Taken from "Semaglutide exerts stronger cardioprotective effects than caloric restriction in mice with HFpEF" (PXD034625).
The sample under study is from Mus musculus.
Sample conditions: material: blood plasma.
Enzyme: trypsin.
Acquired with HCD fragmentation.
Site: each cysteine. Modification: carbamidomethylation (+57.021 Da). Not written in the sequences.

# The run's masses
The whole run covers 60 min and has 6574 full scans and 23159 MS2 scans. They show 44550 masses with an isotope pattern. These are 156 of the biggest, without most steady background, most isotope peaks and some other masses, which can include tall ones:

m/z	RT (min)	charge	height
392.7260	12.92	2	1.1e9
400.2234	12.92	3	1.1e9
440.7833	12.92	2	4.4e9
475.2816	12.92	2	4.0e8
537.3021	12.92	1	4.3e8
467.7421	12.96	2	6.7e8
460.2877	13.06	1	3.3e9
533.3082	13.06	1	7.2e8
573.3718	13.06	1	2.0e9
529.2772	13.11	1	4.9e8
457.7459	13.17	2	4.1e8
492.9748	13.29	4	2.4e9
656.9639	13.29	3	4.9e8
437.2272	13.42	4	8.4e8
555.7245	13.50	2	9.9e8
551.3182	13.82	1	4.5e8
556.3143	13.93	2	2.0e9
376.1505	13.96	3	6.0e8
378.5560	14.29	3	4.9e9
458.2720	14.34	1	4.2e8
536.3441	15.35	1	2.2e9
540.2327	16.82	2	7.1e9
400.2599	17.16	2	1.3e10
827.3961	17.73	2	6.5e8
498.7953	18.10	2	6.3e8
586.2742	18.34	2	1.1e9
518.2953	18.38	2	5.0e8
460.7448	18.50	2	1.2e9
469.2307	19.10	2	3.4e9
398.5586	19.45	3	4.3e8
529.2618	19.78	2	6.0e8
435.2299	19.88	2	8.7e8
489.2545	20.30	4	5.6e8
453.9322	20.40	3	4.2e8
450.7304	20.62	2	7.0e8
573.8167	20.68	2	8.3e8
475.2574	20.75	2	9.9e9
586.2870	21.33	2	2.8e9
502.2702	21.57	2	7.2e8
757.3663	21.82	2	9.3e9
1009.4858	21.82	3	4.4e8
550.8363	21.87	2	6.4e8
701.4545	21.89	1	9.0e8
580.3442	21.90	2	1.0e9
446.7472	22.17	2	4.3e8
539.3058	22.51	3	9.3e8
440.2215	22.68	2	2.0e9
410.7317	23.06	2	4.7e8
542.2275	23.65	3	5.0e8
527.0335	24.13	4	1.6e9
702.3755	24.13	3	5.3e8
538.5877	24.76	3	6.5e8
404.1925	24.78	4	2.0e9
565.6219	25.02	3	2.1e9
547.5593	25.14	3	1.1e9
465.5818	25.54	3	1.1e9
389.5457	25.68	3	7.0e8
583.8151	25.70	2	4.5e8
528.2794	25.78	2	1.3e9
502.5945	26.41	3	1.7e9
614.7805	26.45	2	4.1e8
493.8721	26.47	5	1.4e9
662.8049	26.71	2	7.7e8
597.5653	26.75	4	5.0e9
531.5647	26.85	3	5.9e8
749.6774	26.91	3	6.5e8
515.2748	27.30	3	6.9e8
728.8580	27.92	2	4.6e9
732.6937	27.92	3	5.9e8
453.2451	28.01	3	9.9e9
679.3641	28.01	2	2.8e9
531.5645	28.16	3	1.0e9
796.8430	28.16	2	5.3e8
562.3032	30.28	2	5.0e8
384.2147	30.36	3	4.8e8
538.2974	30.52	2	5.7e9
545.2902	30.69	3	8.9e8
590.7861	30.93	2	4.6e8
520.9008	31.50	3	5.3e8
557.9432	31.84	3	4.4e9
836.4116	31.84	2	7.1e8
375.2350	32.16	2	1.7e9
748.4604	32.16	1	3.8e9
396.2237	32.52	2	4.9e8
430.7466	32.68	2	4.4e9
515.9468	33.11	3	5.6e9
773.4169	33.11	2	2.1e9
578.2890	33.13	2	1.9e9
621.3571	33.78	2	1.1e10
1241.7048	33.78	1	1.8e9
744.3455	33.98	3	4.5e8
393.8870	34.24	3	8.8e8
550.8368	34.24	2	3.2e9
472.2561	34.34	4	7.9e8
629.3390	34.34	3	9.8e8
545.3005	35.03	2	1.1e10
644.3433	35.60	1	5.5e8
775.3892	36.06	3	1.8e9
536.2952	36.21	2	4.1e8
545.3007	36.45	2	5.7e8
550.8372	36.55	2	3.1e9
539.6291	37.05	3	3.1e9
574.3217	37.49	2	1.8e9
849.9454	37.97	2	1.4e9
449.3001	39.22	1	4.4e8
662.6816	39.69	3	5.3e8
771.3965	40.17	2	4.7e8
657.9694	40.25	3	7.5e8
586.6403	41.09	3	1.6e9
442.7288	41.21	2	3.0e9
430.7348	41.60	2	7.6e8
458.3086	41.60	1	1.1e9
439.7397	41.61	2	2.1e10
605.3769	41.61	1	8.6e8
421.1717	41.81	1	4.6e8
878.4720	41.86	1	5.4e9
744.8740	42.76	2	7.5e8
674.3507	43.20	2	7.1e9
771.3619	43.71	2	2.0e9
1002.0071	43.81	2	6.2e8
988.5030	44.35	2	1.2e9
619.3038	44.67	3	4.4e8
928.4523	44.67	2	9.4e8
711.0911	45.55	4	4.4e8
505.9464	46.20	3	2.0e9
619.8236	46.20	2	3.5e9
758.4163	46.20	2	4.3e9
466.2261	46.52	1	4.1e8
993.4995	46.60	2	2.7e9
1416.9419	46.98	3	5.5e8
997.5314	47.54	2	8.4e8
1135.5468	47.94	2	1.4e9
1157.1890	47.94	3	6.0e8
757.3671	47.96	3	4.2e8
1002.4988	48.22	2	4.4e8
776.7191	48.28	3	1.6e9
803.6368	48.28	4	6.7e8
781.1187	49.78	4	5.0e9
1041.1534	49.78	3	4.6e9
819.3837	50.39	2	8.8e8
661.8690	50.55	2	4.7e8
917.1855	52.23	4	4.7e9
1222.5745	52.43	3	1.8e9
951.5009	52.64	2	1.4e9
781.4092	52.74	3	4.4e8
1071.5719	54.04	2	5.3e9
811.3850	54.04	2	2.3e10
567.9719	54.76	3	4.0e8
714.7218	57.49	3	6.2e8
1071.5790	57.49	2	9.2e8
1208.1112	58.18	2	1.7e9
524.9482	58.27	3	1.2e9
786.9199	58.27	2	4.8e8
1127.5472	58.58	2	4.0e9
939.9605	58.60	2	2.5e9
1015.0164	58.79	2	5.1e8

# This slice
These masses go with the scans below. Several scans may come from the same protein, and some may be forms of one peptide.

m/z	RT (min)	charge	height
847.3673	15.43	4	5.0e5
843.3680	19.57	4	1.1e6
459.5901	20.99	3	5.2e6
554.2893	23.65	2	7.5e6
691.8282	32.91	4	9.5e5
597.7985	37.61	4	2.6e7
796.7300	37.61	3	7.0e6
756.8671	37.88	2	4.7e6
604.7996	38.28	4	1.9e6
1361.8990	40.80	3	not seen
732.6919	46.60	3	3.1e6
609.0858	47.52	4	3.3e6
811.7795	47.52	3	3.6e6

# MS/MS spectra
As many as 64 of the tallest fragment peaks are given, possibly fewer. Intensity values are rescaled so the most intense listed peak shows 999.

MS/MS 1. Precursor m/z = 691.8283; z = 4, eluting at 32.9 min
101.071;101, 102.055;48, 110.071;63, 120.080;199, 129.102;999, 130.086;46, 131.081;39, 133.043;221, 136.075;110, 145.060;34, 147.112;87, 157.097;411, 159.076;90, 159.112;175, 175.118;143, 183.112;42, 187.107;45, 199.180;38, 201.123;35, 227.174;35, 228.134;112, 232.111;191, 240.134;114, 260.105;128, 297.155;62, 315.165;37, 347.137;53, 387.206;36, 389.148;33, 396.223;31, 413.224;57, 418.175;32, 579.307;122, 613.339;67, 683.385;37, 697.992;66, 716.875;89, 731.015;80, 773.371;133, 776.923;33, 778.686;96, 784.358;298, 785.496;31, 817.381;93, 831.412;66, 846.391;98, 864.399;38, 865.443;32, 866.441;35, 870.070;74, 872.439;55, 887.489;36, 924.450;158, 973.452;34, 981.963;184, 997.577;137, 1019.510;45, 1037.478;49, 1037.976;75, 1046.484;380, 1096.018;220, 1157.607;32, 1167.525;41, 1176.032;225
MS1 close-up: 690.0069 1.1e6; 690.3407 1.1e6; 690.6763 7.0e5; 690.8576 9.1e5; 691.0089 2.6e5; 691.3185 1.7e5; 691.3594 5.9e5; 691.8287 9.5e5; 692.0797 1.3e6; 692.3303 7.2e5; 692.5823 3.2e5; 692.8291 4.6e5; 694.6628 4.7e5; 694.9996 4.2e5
Possible identities:
1) GVASVCVEDWNN[Deamidated]RKEFVCTVTHR (confidence 70%)
2) GVASVCVEDWN[Deamidated]NRKEFVCTVTHR (confidence 25%)
From: Immunoglobulin heavy constant mu (Ighm, P01872)
Fragment assignments (first sequence):
a2	129.10
b2	157.10
y16^2	1046.48
y18^3	784.36
y18^2	1176.03
C(cam) immonium	133.04
y17^2	1096.02
F immonium	120.08
internal VC-28	232.11
y15^2	981.96
internal SV-28	159.11
y14^2	924.45
y1	175.12
y6	773.37
internal VC	260.11
b3	228.13
y20^3	846.39
y19^3	817.38
internal AS	159.08
y11^2	716.88
y17^3	731.02
y16-17^2	1037.98
y21^3	870.07
y5	613.34
y16^3	697.99
y13^2	831.41
H immonium	110.07
b4-18	297.16
y3	413.22
y7	872.44
internal SVC	347.14
y16-18^2	1037.48
E immonium	102.06
y8	1019.51
internal SV	187.11
internal TV-18	183.11
b20-18^2	1167.53
internal AS-28	131.08
b15-18^2	864.40
b4	315.17
internal TV	201.12
y15-17^2	973.45
internal CVE	389.15
internal ASVC	418.18
b5-18	396.22

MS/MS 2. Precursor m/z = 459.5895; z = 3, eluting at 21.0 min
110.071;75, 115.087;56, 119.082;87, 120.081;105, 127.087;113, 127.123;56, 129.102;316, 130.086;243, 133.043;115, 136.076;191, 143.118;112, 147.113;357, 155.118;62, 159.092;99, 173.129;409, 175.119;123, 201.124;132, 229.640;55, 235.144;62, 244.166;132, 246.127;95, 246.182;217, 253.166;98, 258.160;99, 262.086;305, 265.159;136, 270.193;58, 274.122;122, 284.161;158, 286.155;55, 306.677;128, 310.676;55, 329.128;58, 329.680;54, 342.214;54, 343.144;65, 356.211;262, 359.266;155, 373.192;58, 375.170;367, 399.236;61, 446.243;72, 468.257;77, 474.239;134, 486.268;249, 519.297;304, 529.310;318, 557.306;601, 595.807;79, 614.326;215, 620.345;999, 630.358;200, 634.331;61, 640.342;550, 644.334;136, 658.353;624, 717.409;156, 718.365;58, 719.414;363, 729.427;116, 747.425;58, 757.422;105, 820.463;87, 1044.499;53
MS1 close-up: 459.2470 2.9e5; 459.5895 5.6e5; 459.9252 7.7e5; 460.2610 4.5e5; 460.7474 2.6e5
Possible identities:
1) LRESATVTCLVK (confidence 99%)
From: Immunoglobulin heavy constant mu (Ighm, P01872)
Fragment assignments:
y5	620.35
b6	658.35
b5	557.31
b6-18	640.34
internal TV-28	173.13
internal TCL	375.17
y6	719.41
y1	147.11
a5	529.31
y1-18	129.10
internal TC	262.09
y4	519.30
b4	486.27
y1-17	130.09
y2	246.18
a6	630.36
y3	359.27
internal VTCL	474.24
internal TV	201.12
internal CL	274.12
a7	729.43
C(cam) immonium	133.04
b2-17^2	127.09
b7	757.42
b2-17	253.17
internal CL-28	246.13
y7	820.46
b4-18	468.26
b3	399.24
b2	270.19
internal CLV	373.19
y5^2	310.68
b6^2	329.68

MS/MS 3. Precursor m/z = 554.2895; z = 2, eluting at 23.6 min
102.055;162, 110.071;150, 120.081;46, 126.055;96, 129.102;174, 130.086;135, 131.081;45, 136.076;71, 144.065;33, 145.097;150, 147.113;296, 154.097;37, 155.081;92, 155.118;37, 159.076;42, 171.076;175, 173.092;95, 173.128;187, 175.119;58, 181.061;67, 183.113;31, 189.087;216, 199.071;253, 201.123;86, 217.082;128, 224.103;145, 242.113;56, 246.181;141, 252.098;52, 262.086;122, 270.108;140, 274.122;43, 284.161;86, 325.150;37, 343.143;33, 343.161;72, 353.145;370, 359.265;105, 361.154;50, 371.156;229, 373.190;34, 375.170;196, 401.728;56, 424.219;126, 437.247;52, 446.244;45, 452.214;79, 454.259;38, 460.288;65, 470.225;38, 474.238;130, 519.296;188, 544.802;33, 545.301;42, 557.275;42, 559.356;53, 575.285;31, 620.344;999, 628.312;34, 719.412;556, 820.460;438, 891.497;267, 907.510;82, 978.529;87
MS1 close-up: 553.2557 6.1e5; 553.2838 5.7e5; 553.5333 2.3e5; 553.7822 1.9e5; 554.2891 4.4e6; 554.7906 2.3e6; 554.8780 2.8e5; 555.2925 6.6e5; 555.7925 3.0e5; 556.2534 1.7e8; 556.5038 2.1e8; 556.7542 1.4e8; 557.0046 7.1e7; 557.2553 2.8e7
Compared with scan 2, the neutral mass is about 269.18 Da lighter. Shared peaks include scan 2's y1, y2, y3, y4, y5, y6 and y7. Shifted by that mass: scan 2's b4 to 217.08 (b2 here).
Possible identities:
1) ESATVTCLVK (confidence 99%)
From: Immunoglobulin heavy constant mu (Ighm, P01872)
Fragment assignments:
y5	620.34
y6	719.41
y7	820.46
y1	147.11
y8	891.50
b2-18	199.07
b4-18	371.16
a2	189.09
internal TCL	375.17
y4	519.30
internal TV-28	173.13
y1-18	129.10
a1	102.06
internal AT-28	145.10
y2	246.18
b3-18	270.11
y1-17	130.09
internal VTCL	474.24
b2	217.08
internal TC	262.09
y3	359.27
internal AT	173.09
internal AT-18	155.08
y9	978.53
internal TV	201.12
y7-18^2	401.73
y8-18^2	437.25
internal VTC	361.15
internal SA-28	131.08
internal CL	274.12
internal SA	159.08
b5-18	470.23
internal CLV	373.19
internal VTC-18	343.14
internal TV-18	183.11

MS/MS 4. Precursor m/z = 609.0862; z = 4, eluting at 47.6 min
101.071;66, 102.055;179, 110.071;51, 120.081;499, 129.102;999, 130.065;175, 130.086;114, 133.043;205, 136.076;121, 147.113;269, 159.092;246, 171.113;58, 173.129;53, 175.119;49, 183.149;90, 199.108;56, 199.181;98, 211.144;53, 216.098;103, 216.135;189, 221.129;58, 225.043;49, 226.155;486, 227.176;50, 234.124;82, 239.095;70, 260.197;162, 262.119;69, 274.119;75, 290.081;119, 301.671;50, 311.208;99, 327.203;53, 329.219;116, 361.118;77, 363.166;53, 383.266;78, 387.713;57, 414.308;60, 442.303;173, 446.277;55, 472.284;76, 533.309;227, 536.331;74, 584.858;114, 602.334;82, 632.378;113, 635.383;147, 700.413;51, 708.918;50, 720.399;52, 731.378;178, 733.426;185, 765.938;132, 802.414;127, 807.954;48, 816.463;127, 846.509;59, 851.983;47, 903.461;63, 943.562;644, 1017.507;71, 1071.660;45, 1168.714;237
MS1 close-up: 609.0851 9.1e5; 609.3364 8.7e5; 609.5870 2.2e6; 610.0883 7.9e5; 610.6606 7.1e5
Possible identities:
1) SKLICEATNFTPKPITVSWLK (confidence 99%)
From: Immunoglobulin heavy constant mu (Ighm, P01872)
Fragment assignments:
y1-18	129.10
y8	943.56
F immonium	120.08
internal PK	226.16
y1	147.11
W immonium	159.09
y10	1168.71
y4	533.31
C(cam) immonium	133.04
b2	216.14
y6	733.43
E immonium	102.06
b6	731.38
b4	442.30
y2	260.20
y11^2	635.38
y13^2	765.94
b7	802.41
y14^2	816.46
internal CE	290.08
b3	329.22
y10^2	584.86
y1-17	130.09
y5	632.38
internal TN	216.10
b3-18	311.21
internal LI-28	199.18
internal PI-28	183.15
internal NF-28	234.12
b5	602.33
internal CEA	361.12
y8^2	472.28
internal SW	274.12
y9^2	536.33
b9	1017.51
internal NF	262.12
b8	903.46
a4	414.31
y7	846.51
b2-17	199.11
y3	446.28
internal TNF	363.17
internal PI	211.14
internal TPK	327.20
internal LI	227.18
b5^2	301.67
y12^2	708.92
y14-17^2	807.95
y15^2	851.98
y9	1071.66

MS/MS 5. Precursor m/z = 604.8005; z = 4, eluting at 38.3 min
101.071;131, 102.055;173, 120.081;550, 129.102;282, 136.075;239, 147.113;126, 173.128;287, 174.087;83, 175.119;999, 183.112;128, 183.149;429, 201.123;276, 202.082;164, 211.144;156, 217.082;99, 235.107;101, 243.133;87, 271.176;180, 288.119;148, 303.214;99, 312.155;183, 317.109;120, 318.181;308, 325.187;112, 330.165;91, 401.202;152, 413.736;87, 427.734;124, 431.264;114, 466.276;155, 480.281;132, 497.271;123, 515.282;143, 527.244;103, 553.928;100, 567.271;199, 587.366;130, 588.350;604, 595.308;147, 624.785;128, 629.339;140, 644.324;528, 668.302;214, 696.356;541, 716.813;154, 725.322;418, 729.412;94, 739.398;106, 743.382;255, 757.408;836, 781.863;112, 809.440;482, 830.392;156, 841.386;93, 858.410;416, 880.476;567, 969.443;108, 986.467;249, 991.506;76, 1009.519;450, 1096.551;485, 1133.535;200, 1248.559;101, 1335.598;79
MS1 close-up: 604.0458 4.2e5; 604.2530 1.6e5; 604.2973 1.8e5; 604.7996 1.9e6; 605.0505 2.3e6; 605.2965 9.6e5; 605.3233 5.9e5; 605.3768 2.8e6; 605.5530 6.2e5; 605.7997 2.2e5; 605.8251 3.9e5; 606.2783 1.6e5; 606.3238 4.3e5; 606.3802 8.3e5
Possible identities:
1) GDTKLEIPLNSDFQDNYYK[Formyl]K (confidence 30%)
From: Macrophage colony-stimulating factor 1 receptor (Csf1r, P09581), if the peptide is right
Fragment assignments:
b7	757.41
F immonium	120.08
b6	644.32
y11^2	725.32
y6	858.41
y1-18	129.10
y5	743.38
y7	986.47
Y immonium	136.08
y10^2	668.30
y8	1133.54
y8^2	567.27
E immonium	102.06
y13^2	830.39
y3	466.28
y11-17^2	716.81
b5	515.28
y4	629.34
Q immonium	101.07
y9^2	624.79
y1	147.11
b8^2	427.73
b5-18	497.27
internal NSD	317.11
internal PLN	325.19
y12^2	781.86
y7-17	969.44
b7-18	739.40
y9	1248.56
y13^3	553.93
y6-17	841.39
y10	1335.60

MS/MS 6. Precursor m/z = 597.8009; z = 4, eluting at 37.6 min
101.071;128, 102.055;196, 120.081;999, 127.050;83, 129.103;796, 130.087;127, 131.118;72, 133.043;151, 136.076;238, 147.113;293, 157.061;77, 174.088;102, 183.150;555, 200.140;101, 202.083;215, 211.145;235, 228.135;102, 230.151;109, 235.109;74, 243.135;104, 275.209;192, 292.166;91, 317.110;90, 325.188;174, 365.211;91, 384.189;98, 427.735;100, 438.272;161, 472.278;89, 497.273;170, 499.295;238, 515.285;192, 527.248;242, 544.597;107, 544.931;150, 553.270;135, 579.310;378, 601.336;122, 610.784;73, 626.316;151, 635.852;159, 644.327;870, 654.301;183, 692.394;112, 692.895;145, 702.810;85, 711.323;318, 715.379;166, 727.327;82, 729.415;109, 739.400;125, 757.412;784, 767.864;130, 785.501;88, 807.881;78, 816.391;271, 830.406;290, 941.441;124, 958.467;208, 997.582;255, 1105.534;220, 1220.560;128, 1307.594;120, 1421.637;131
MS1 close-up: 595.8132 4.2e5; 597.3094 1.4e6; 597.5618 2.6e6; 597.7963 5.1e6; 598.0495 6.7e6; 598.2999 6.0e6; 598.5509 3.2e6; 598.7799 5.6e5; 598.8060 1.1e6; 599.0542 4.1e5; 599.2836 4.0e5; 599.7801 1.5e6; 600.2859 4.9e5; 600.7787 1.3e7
Possible identities:
1) GDTKLEIPLNSDFQDNYYKK (confidence 99%)
From: Macrophage colony-stimulating factor 1 receptor (Csf1r, P09581)
Fragment assignments:
F immonium	120.08
b6	644.33
y1-18	129.10
b7	757.41
internal IP-28	183.15
y11^2	711.32
y1	147.11
y6	830.41
y13^2	816.39
internal PLNSD	527.25
Y immonium	136.08
internal IP	211.15
y8	1105.53
internal NS	202.08
y7	958.47
E immonium	102.06
b5	515.29
y2	275.21
y10^2	654.30
internal PLN	325.19
b5-18	497.27
y5	715.38
y3	438.27
b6-18	626.32
y13^3 iso1	544.93
y8^2	553.27
y11	1421.64
y12^2	767.86
y9	1220.56
Q immonium	101.07
y1-17	130.09
b7-18	739.40
y7-17	941.44
y4	601.34
y10	1307.59
a7	729.42
internal TK	230.15
y13^3	544.60
internal LE	243.14
internal NS-28	174.09
internal LN	228.14
internal LN-28	200.14
b8^2	427.74
b4-18	384.19
internal YK	292.17
internal NSD	317.11
internal TKLE	472.28
y11-17^2	702.81
y13-17^2	807.88
y9^2	610.78

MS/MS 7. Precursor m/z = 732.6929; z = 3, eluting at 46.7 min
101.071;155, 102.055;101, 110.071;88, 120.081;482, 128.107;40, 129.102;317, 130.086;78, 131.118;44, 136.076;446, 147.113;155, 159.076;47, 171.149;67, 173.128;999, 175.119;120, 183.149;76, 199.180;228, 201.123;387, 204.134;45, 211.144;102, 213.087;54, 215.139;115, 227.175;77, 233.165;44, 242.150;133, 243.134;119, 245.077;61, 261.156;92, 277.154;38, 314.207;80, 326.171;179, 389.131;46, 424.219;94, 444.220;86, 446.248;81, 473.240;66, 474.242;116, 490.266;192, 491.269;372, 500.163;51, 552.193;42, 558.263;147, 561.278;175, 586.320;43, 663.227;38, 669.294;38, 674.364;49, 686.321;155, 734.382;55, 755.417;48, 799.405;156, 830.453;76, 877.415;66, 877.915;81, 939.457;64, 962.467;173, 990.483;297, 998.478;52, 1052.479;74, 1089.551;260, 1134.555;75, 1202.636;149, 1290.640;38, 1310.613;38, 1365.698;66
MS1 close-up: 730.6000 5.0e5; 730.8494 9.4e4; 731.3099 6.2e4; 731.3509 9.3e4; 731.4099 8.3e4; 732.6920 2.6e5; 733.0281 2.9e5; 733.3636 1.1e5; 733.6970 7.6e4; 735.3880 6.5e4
Possible identities:
1) SILEGSDEYLVCK[Formyl]IHYGGK (confidence 90%)
From: Immunoglobulin heavy constant mu (Ighm, P01872)
Fragment assignments:
a2	173.13
Y immonium	136.08
b2	201.12
y1-18	129.10
y8	990.48
y9	1089.55
internal IL-28	199.18
y5	561.28
y1	147.11
y10	1202.64
internal LE	243.13
internal LE-28	215.14
E immonium	102.06
y4	424.22
y3	261.16
H immonium	110.07
y15^2 iso1	877.92
b3	314.21
y1-17	130.09
internal IL	227.18
y7	830.45
y11	1365.70
y15^2	877.42
internal DE	245.08
y17^2	998.48
y6	674.36
internal EGSD	389.13
y2	204.13
internal YL	277.15

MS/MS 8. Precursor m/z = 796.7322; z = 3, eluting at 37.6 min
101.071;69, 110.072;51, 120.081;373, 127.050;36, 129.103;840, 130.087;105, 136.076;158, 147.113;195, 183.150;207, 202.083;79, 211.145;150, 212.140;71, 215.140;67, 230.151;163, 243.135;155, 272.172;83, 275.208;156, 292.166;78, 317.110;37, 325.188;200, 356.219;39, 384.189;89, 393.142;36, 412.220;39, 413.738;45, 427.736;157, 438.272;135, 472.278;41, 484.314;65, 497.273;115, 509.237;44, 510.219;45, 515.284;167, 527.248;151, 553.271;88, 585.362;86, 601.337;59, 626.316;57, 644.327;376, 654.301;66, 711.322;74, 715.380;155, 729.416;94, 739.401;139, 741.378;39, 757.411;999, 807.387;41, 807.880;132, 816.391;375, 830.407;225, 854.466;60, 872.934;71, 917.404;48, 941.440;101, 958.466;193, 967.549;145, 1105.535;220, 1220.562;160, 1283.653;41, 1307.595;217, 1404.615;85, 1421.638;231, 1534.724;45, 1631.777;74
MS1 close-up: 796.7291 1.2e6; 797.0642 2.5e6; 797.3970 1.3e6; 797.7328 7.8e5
Same neutral mass as scan 6, in a different charge state and at about the same time. Recurring here: that scan's y8, y8^2, y9, y10, y10^2, y11, y11^2 and y13^2.
Possible identities:
1) GDTKLEIPLNSDFQDNYYKK (confidence 99%)
From: Macrophage colony-stimulating factor 1 receptor (Csf1r, P09581)
Fragment assignments:
b7	757.41
y1-18	129.10
b6	644.33
y13^2	816.39
F immonium	120.08
y11	1421.64
y6	830.41
y8	1105.54
y10	1307.60
internal IP-28	183.15
internal PLN	325.19
y1	147.11
y7	958.47
b5	515.28
internal TK	230.15
y9	1220.56
Y immonium	136.08
b8^2	427.74
y2	275.21
y5	715.38
internal LE	243.14
internal PLNSD	527.25
internal IP	211.15
b9	967.55
b7-18	739.40
y3	438.27
y13-17^2	807.88
b5-18	497.27
y1-17	130.09
y7-17	941.44
a7	729.42
b4-18	384.19
y8^2	553.27
y11-17	1404.62
internal NS	202.08
internal YK	292.17
y13	1631.78
y11^2	711.32
y14^2	872.93
internal TK-18	212.14
Q immonium	101.07
internal LE-28	215.14
y10^2	654.30
internal KLEI	484.31
b8	854.47
y4	601.34
b6-18	626.32
y12	1534.72
y13-18^2	807.39
b12	1283.65
internal TKLE	472.28
internal LEI	356.22
internal PLNS	412.22
internal NSD	317.11
internal DNY	393.14

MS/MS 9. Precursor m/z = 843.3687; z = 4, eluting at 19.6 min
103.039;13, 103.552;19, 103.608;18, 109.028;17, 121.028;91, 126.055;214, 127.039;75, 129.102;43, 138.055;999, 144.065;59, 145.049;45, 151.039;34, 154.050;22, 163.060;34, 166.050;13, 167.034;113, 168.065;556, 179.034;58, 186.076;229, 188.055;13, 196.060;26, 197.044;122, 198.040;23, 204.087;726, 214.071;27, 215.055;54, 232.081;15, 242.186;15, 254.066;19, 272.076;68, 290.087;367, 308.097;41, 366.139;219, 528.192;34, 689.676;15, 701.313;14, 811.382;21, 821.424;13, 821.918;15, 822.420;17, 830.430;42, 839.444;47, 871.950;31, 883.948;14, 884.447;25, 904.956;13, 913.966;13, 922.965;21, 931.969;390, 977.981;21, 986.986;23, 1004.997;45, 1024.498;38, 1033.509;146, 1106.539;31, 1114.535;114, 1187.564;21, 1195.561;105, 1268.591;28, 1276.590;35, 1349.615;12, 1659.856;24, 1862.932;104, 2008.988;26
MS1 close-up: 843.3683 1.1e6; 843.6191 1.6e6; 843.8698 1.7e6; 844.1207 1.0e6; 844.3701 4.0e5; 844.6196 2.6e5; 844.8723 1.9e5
Possible identities: no confident match

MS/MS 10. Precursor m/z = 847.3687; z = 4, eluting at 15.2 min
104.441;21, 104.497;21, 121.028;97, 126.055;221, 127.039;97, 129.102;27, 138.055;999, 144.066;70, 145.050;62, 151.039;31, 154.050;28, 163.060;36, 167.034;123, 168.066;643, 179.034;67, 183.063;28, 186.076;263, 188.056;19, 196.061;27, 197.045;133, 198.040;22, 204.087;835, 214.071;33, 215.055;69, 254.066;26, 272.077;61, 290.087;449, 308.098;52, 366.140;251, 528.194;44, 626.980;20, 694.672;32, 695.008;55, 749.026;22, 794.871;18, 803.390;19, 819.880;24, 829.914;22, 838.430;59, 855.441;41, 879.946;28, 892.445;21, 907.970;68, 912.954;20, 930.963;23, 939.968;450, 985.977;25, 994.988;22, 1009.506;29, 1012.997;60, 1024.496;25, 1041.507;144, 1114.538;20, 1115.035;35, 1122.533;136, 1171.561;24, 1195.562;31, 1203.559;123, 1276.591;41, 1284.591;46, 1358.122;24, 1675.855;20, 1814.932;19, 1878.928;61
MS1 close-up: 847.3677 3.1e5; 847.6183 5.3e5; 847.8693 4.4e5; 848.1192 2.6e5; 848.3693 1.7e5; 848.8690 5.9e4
Possible identities: unidentified

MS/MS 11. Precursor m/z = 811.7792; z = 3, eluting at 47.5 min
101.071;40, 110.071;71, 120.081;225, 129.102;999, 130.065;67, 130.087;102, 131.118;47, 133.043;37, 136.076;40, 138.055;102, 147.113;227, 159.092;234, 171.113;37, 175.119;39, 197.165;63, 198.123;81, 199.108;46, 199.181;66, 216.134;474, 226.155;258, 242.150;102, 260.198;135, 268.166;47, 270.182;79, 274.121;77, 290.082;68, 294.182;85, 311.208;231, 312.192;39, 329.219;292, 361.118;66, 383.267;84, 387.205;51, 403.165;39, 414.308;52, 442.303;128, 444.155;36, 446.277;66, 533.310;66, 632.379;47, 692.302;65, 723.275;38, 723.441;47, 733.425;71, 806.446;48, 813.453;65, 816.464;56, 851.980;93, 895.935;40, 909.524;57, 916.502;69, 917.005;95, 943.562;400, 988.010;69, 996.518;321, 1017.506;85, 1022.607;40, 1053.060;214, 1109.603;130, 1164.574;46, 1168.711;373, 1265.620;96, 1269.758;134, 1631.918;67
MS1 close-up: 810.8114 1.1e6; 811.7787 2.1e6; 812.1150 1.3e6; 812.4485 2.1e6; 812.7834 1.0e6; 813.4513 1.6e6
Same neutral mass as scan 4, in a different charge state and at about the same time. Shared peaks include scan 4's y3, y4, y5, y6, y8, y10, y14^2 and y15^2.
Possible identities:
1) SKLICEATNFTPKPITVSWLK (confidence 99%)
From: Immunoglobulin heavy constant mu (Ighm, P01872)
Fragment assignments:
y1-18	129.10
b2	216.13
y8	943.56
y10	1168.71
y17^2	996.52
b3	329.22
internal PK	226.16
W immonium	159.09
b3-18	311.21
y1	147.11
F immonium	120.08
y18^2	1053.06
y2	260.20
y11	1269.76
y19^2	1109.60
b4	442.30
y1-17	130.09
b11	1265.62
y16^2 iso1	917.01
y15^2	851.98
b9	1017.51
b2-18	198.12
internal IC	274.12
y6	733.43
y17-17^2	988.01
y16^2	916.50
internal CE	290.08
y14	1631.92
internal CEA	361.12
y4	533.31
y3	446.28
y14^2	816.46
a4	414.31
internal LIC	387.21
y5	632.38
b10	1164.57
b2-17	199.11
b3-17	312.19
internal ICE	403.17
C(cam) immonium	133.04

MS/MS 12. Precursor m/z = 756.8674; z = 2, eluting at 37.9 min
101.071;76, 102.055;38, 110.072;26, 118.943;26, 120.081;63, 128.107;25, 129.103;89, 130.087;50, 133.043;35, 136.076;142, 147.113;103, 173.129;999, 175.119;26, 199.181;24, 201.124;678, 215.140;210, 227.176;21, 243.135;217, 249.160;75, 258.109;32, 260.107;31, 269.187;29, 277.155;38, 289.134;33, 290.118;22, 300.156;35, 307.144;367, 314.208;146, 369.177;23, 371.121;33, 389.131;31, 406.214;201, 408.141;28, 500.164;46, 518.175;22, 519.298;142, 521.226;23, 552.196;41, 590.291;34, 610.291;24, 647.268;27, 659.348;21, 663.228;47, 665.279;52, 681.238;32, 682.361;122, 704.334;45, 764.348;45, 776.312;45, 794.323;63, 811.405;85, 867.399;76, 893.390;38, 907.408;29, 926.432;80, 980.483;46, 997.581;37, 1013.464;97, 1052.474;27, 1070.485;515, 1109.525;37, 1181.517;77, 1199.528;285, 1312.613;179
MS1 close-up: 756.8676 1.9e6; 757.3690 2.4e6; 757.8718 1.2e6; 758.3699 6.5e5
Compared with scan 7, the neutral mass is about 683.34 Da lighter. Recurring here: scan 7's b2, b3 and y1. Shifted by that mass: scan 7's y8 to 307.14 (y2 here), y9 to 406.21 (y3 here), y10 to 519.30 (y4 here), y11 to 682.36 (y5 here).
Possible identities:
1) SILEGSDEYLVCK (confidence 99%)
From: Immunoglobulin heavy constant mu (Ighm, P01872)
Fragment assignments:
a2	173.13
b2	201.12
y9	1070.49
y2	307.14
y10	1199.53
internal LE	243.14
internal LE-28	215.14
y3	406.21
y11	1312.61
b3	314.21
Y immonium	136.08
y4	519.30
y5	682.36
y1	147.11
y8	1013.46
y1-18	129.10
y6	811.41
y7	926.43
y10-18	1181.52
y1-17	130.09
E immonium	102.06
internal LEG	300.16
C(cam) immonium	133.04
y2-18	289.13
internal VC	260.11
internal EGSD	389.13
internal DEY	408.14
y9-18	1052.47
internal IL-28	199.18
internal DEYL	521.23
y2-17	290.12
internal IL	227.18
Likely co-fragmented peptide: YLQEIYNSNNQK [z=2] - b2 277.16, y5 590.29, y6 704.33, y7 867.40, y8 980.48, y9 1109.53

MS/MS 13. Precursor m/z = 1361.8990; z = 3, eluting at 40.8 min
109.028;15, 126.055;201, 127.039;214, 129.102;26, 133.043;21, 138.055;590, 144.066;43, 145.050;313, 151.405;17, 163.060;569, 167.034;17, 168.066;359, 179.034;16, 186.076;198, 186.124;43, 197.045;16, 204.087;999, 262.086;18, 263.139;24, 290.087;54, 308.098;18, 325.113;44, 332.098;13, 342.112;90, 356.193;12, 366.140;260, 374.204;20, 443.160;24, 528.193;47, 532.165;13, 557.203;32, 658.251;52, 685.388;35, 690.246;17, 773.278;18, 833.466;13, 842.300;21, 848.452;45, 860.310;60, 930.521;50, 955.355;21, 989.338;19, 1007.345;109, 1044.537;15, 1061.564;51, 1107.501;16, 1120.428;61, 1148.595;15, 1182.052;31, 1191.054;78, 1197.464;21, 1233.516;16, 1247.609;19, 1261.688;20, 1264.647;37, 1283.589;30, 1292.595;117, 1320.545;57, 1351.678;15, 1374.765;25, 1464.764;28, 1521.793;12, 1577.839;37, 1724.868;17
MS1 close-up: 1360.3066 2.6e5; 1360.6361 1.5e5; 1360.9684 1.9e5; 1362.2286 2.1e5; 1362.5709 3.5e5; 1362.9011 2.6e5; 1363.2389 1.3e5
Possible identities:
1) STGKPTLYNVSLIM[Oxidation]SDTGGTCY with an N-glycan of about 1703 Da, composition not settled (confidence 90%)
From: Immunoglobulin heavy constant mu (Ighm, P01872)
Fragment assignments:
HexNAc oxonium	204.09
HexNAc fragment oxonium	138.06
HexNAc-2H2O oxonium	168.07
HexHexNAc oxonium	366.14
HexNAc-H2O oxonium	186.08
Y1^2	1292.60
y9	1007.35
y2	342.11
Y0^2	1191.05
y10	1120.43
y8	860.31
y12	1320.55
y6	658.25
b10	1061.56
Hex2HexNAc oxonium	528.19
b8	848.45
HexNAc fragment oxonium	144.07
internal GK	186.12
b7	685.39
y5	557.20
b13	1374.77
y3	443.16
y8-18	842.30
C(cam) immonium	133.04
b4	374.20
b12	1261.69
y9-18	989.34
internal TC	262.09
y7	773.28
y11	1233.52
b10-17	1044.54
b11	1148.60
b14	1521.79
b4-18	356.19

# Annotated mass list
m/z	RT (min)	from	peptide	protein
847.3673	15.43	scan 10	unknown	-
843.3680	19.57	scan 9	unknown	-
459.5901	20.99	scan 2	LRESATVTCLVK	Ighm
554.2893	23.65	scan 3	ESATVTCLVK	Ighm
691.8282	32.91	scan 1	GVASVCVEDWNN[Deamidated]RKEFVCTVTHR (site uncertain)	Ighm
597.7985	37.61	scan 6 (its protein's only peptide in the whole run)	GDTKLEIPLNSDFQDNYYKK	Csf1r (rests on one peptide)
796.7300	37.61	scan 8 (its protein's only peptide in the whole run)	GDTKLEIPLNSDFQDNYYKK	Csf1r (rests on one peptide)
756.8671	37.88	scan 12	SILEGSDEYLVCK	Ighm
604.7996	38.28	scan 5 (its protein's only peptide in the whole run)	GDTKLEIPLNSDFQDNYYK[Formyl]K (only a guess)	Csf1r, if the peptide is right (rests on one peptide)
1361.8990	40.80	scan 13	STGKPTLYNVSLIM[Oxidation]SDTGGTCY carrying about 1703 Da of N-glycan of unsettled composition	Ighm
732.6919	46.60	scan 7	SILEGSDEYLVCK[Formyl]IHYGGK	Ighm
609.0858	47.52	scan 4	SKLICEATNFTPKPITVSWLK	Ighm
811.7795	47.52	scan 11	SKLICEATNFTPKPITVSWLK	Ighm

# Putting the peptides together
- Scans 1, 2, 3, 4, 7, 11, 12 and 13: 7 peptides of Immunoglobulin heavy constant mu (Ighm, P01872). These scans cover residues 77-95, 131-151, 287-309, 344-355 and 433-454 of its 454 residues.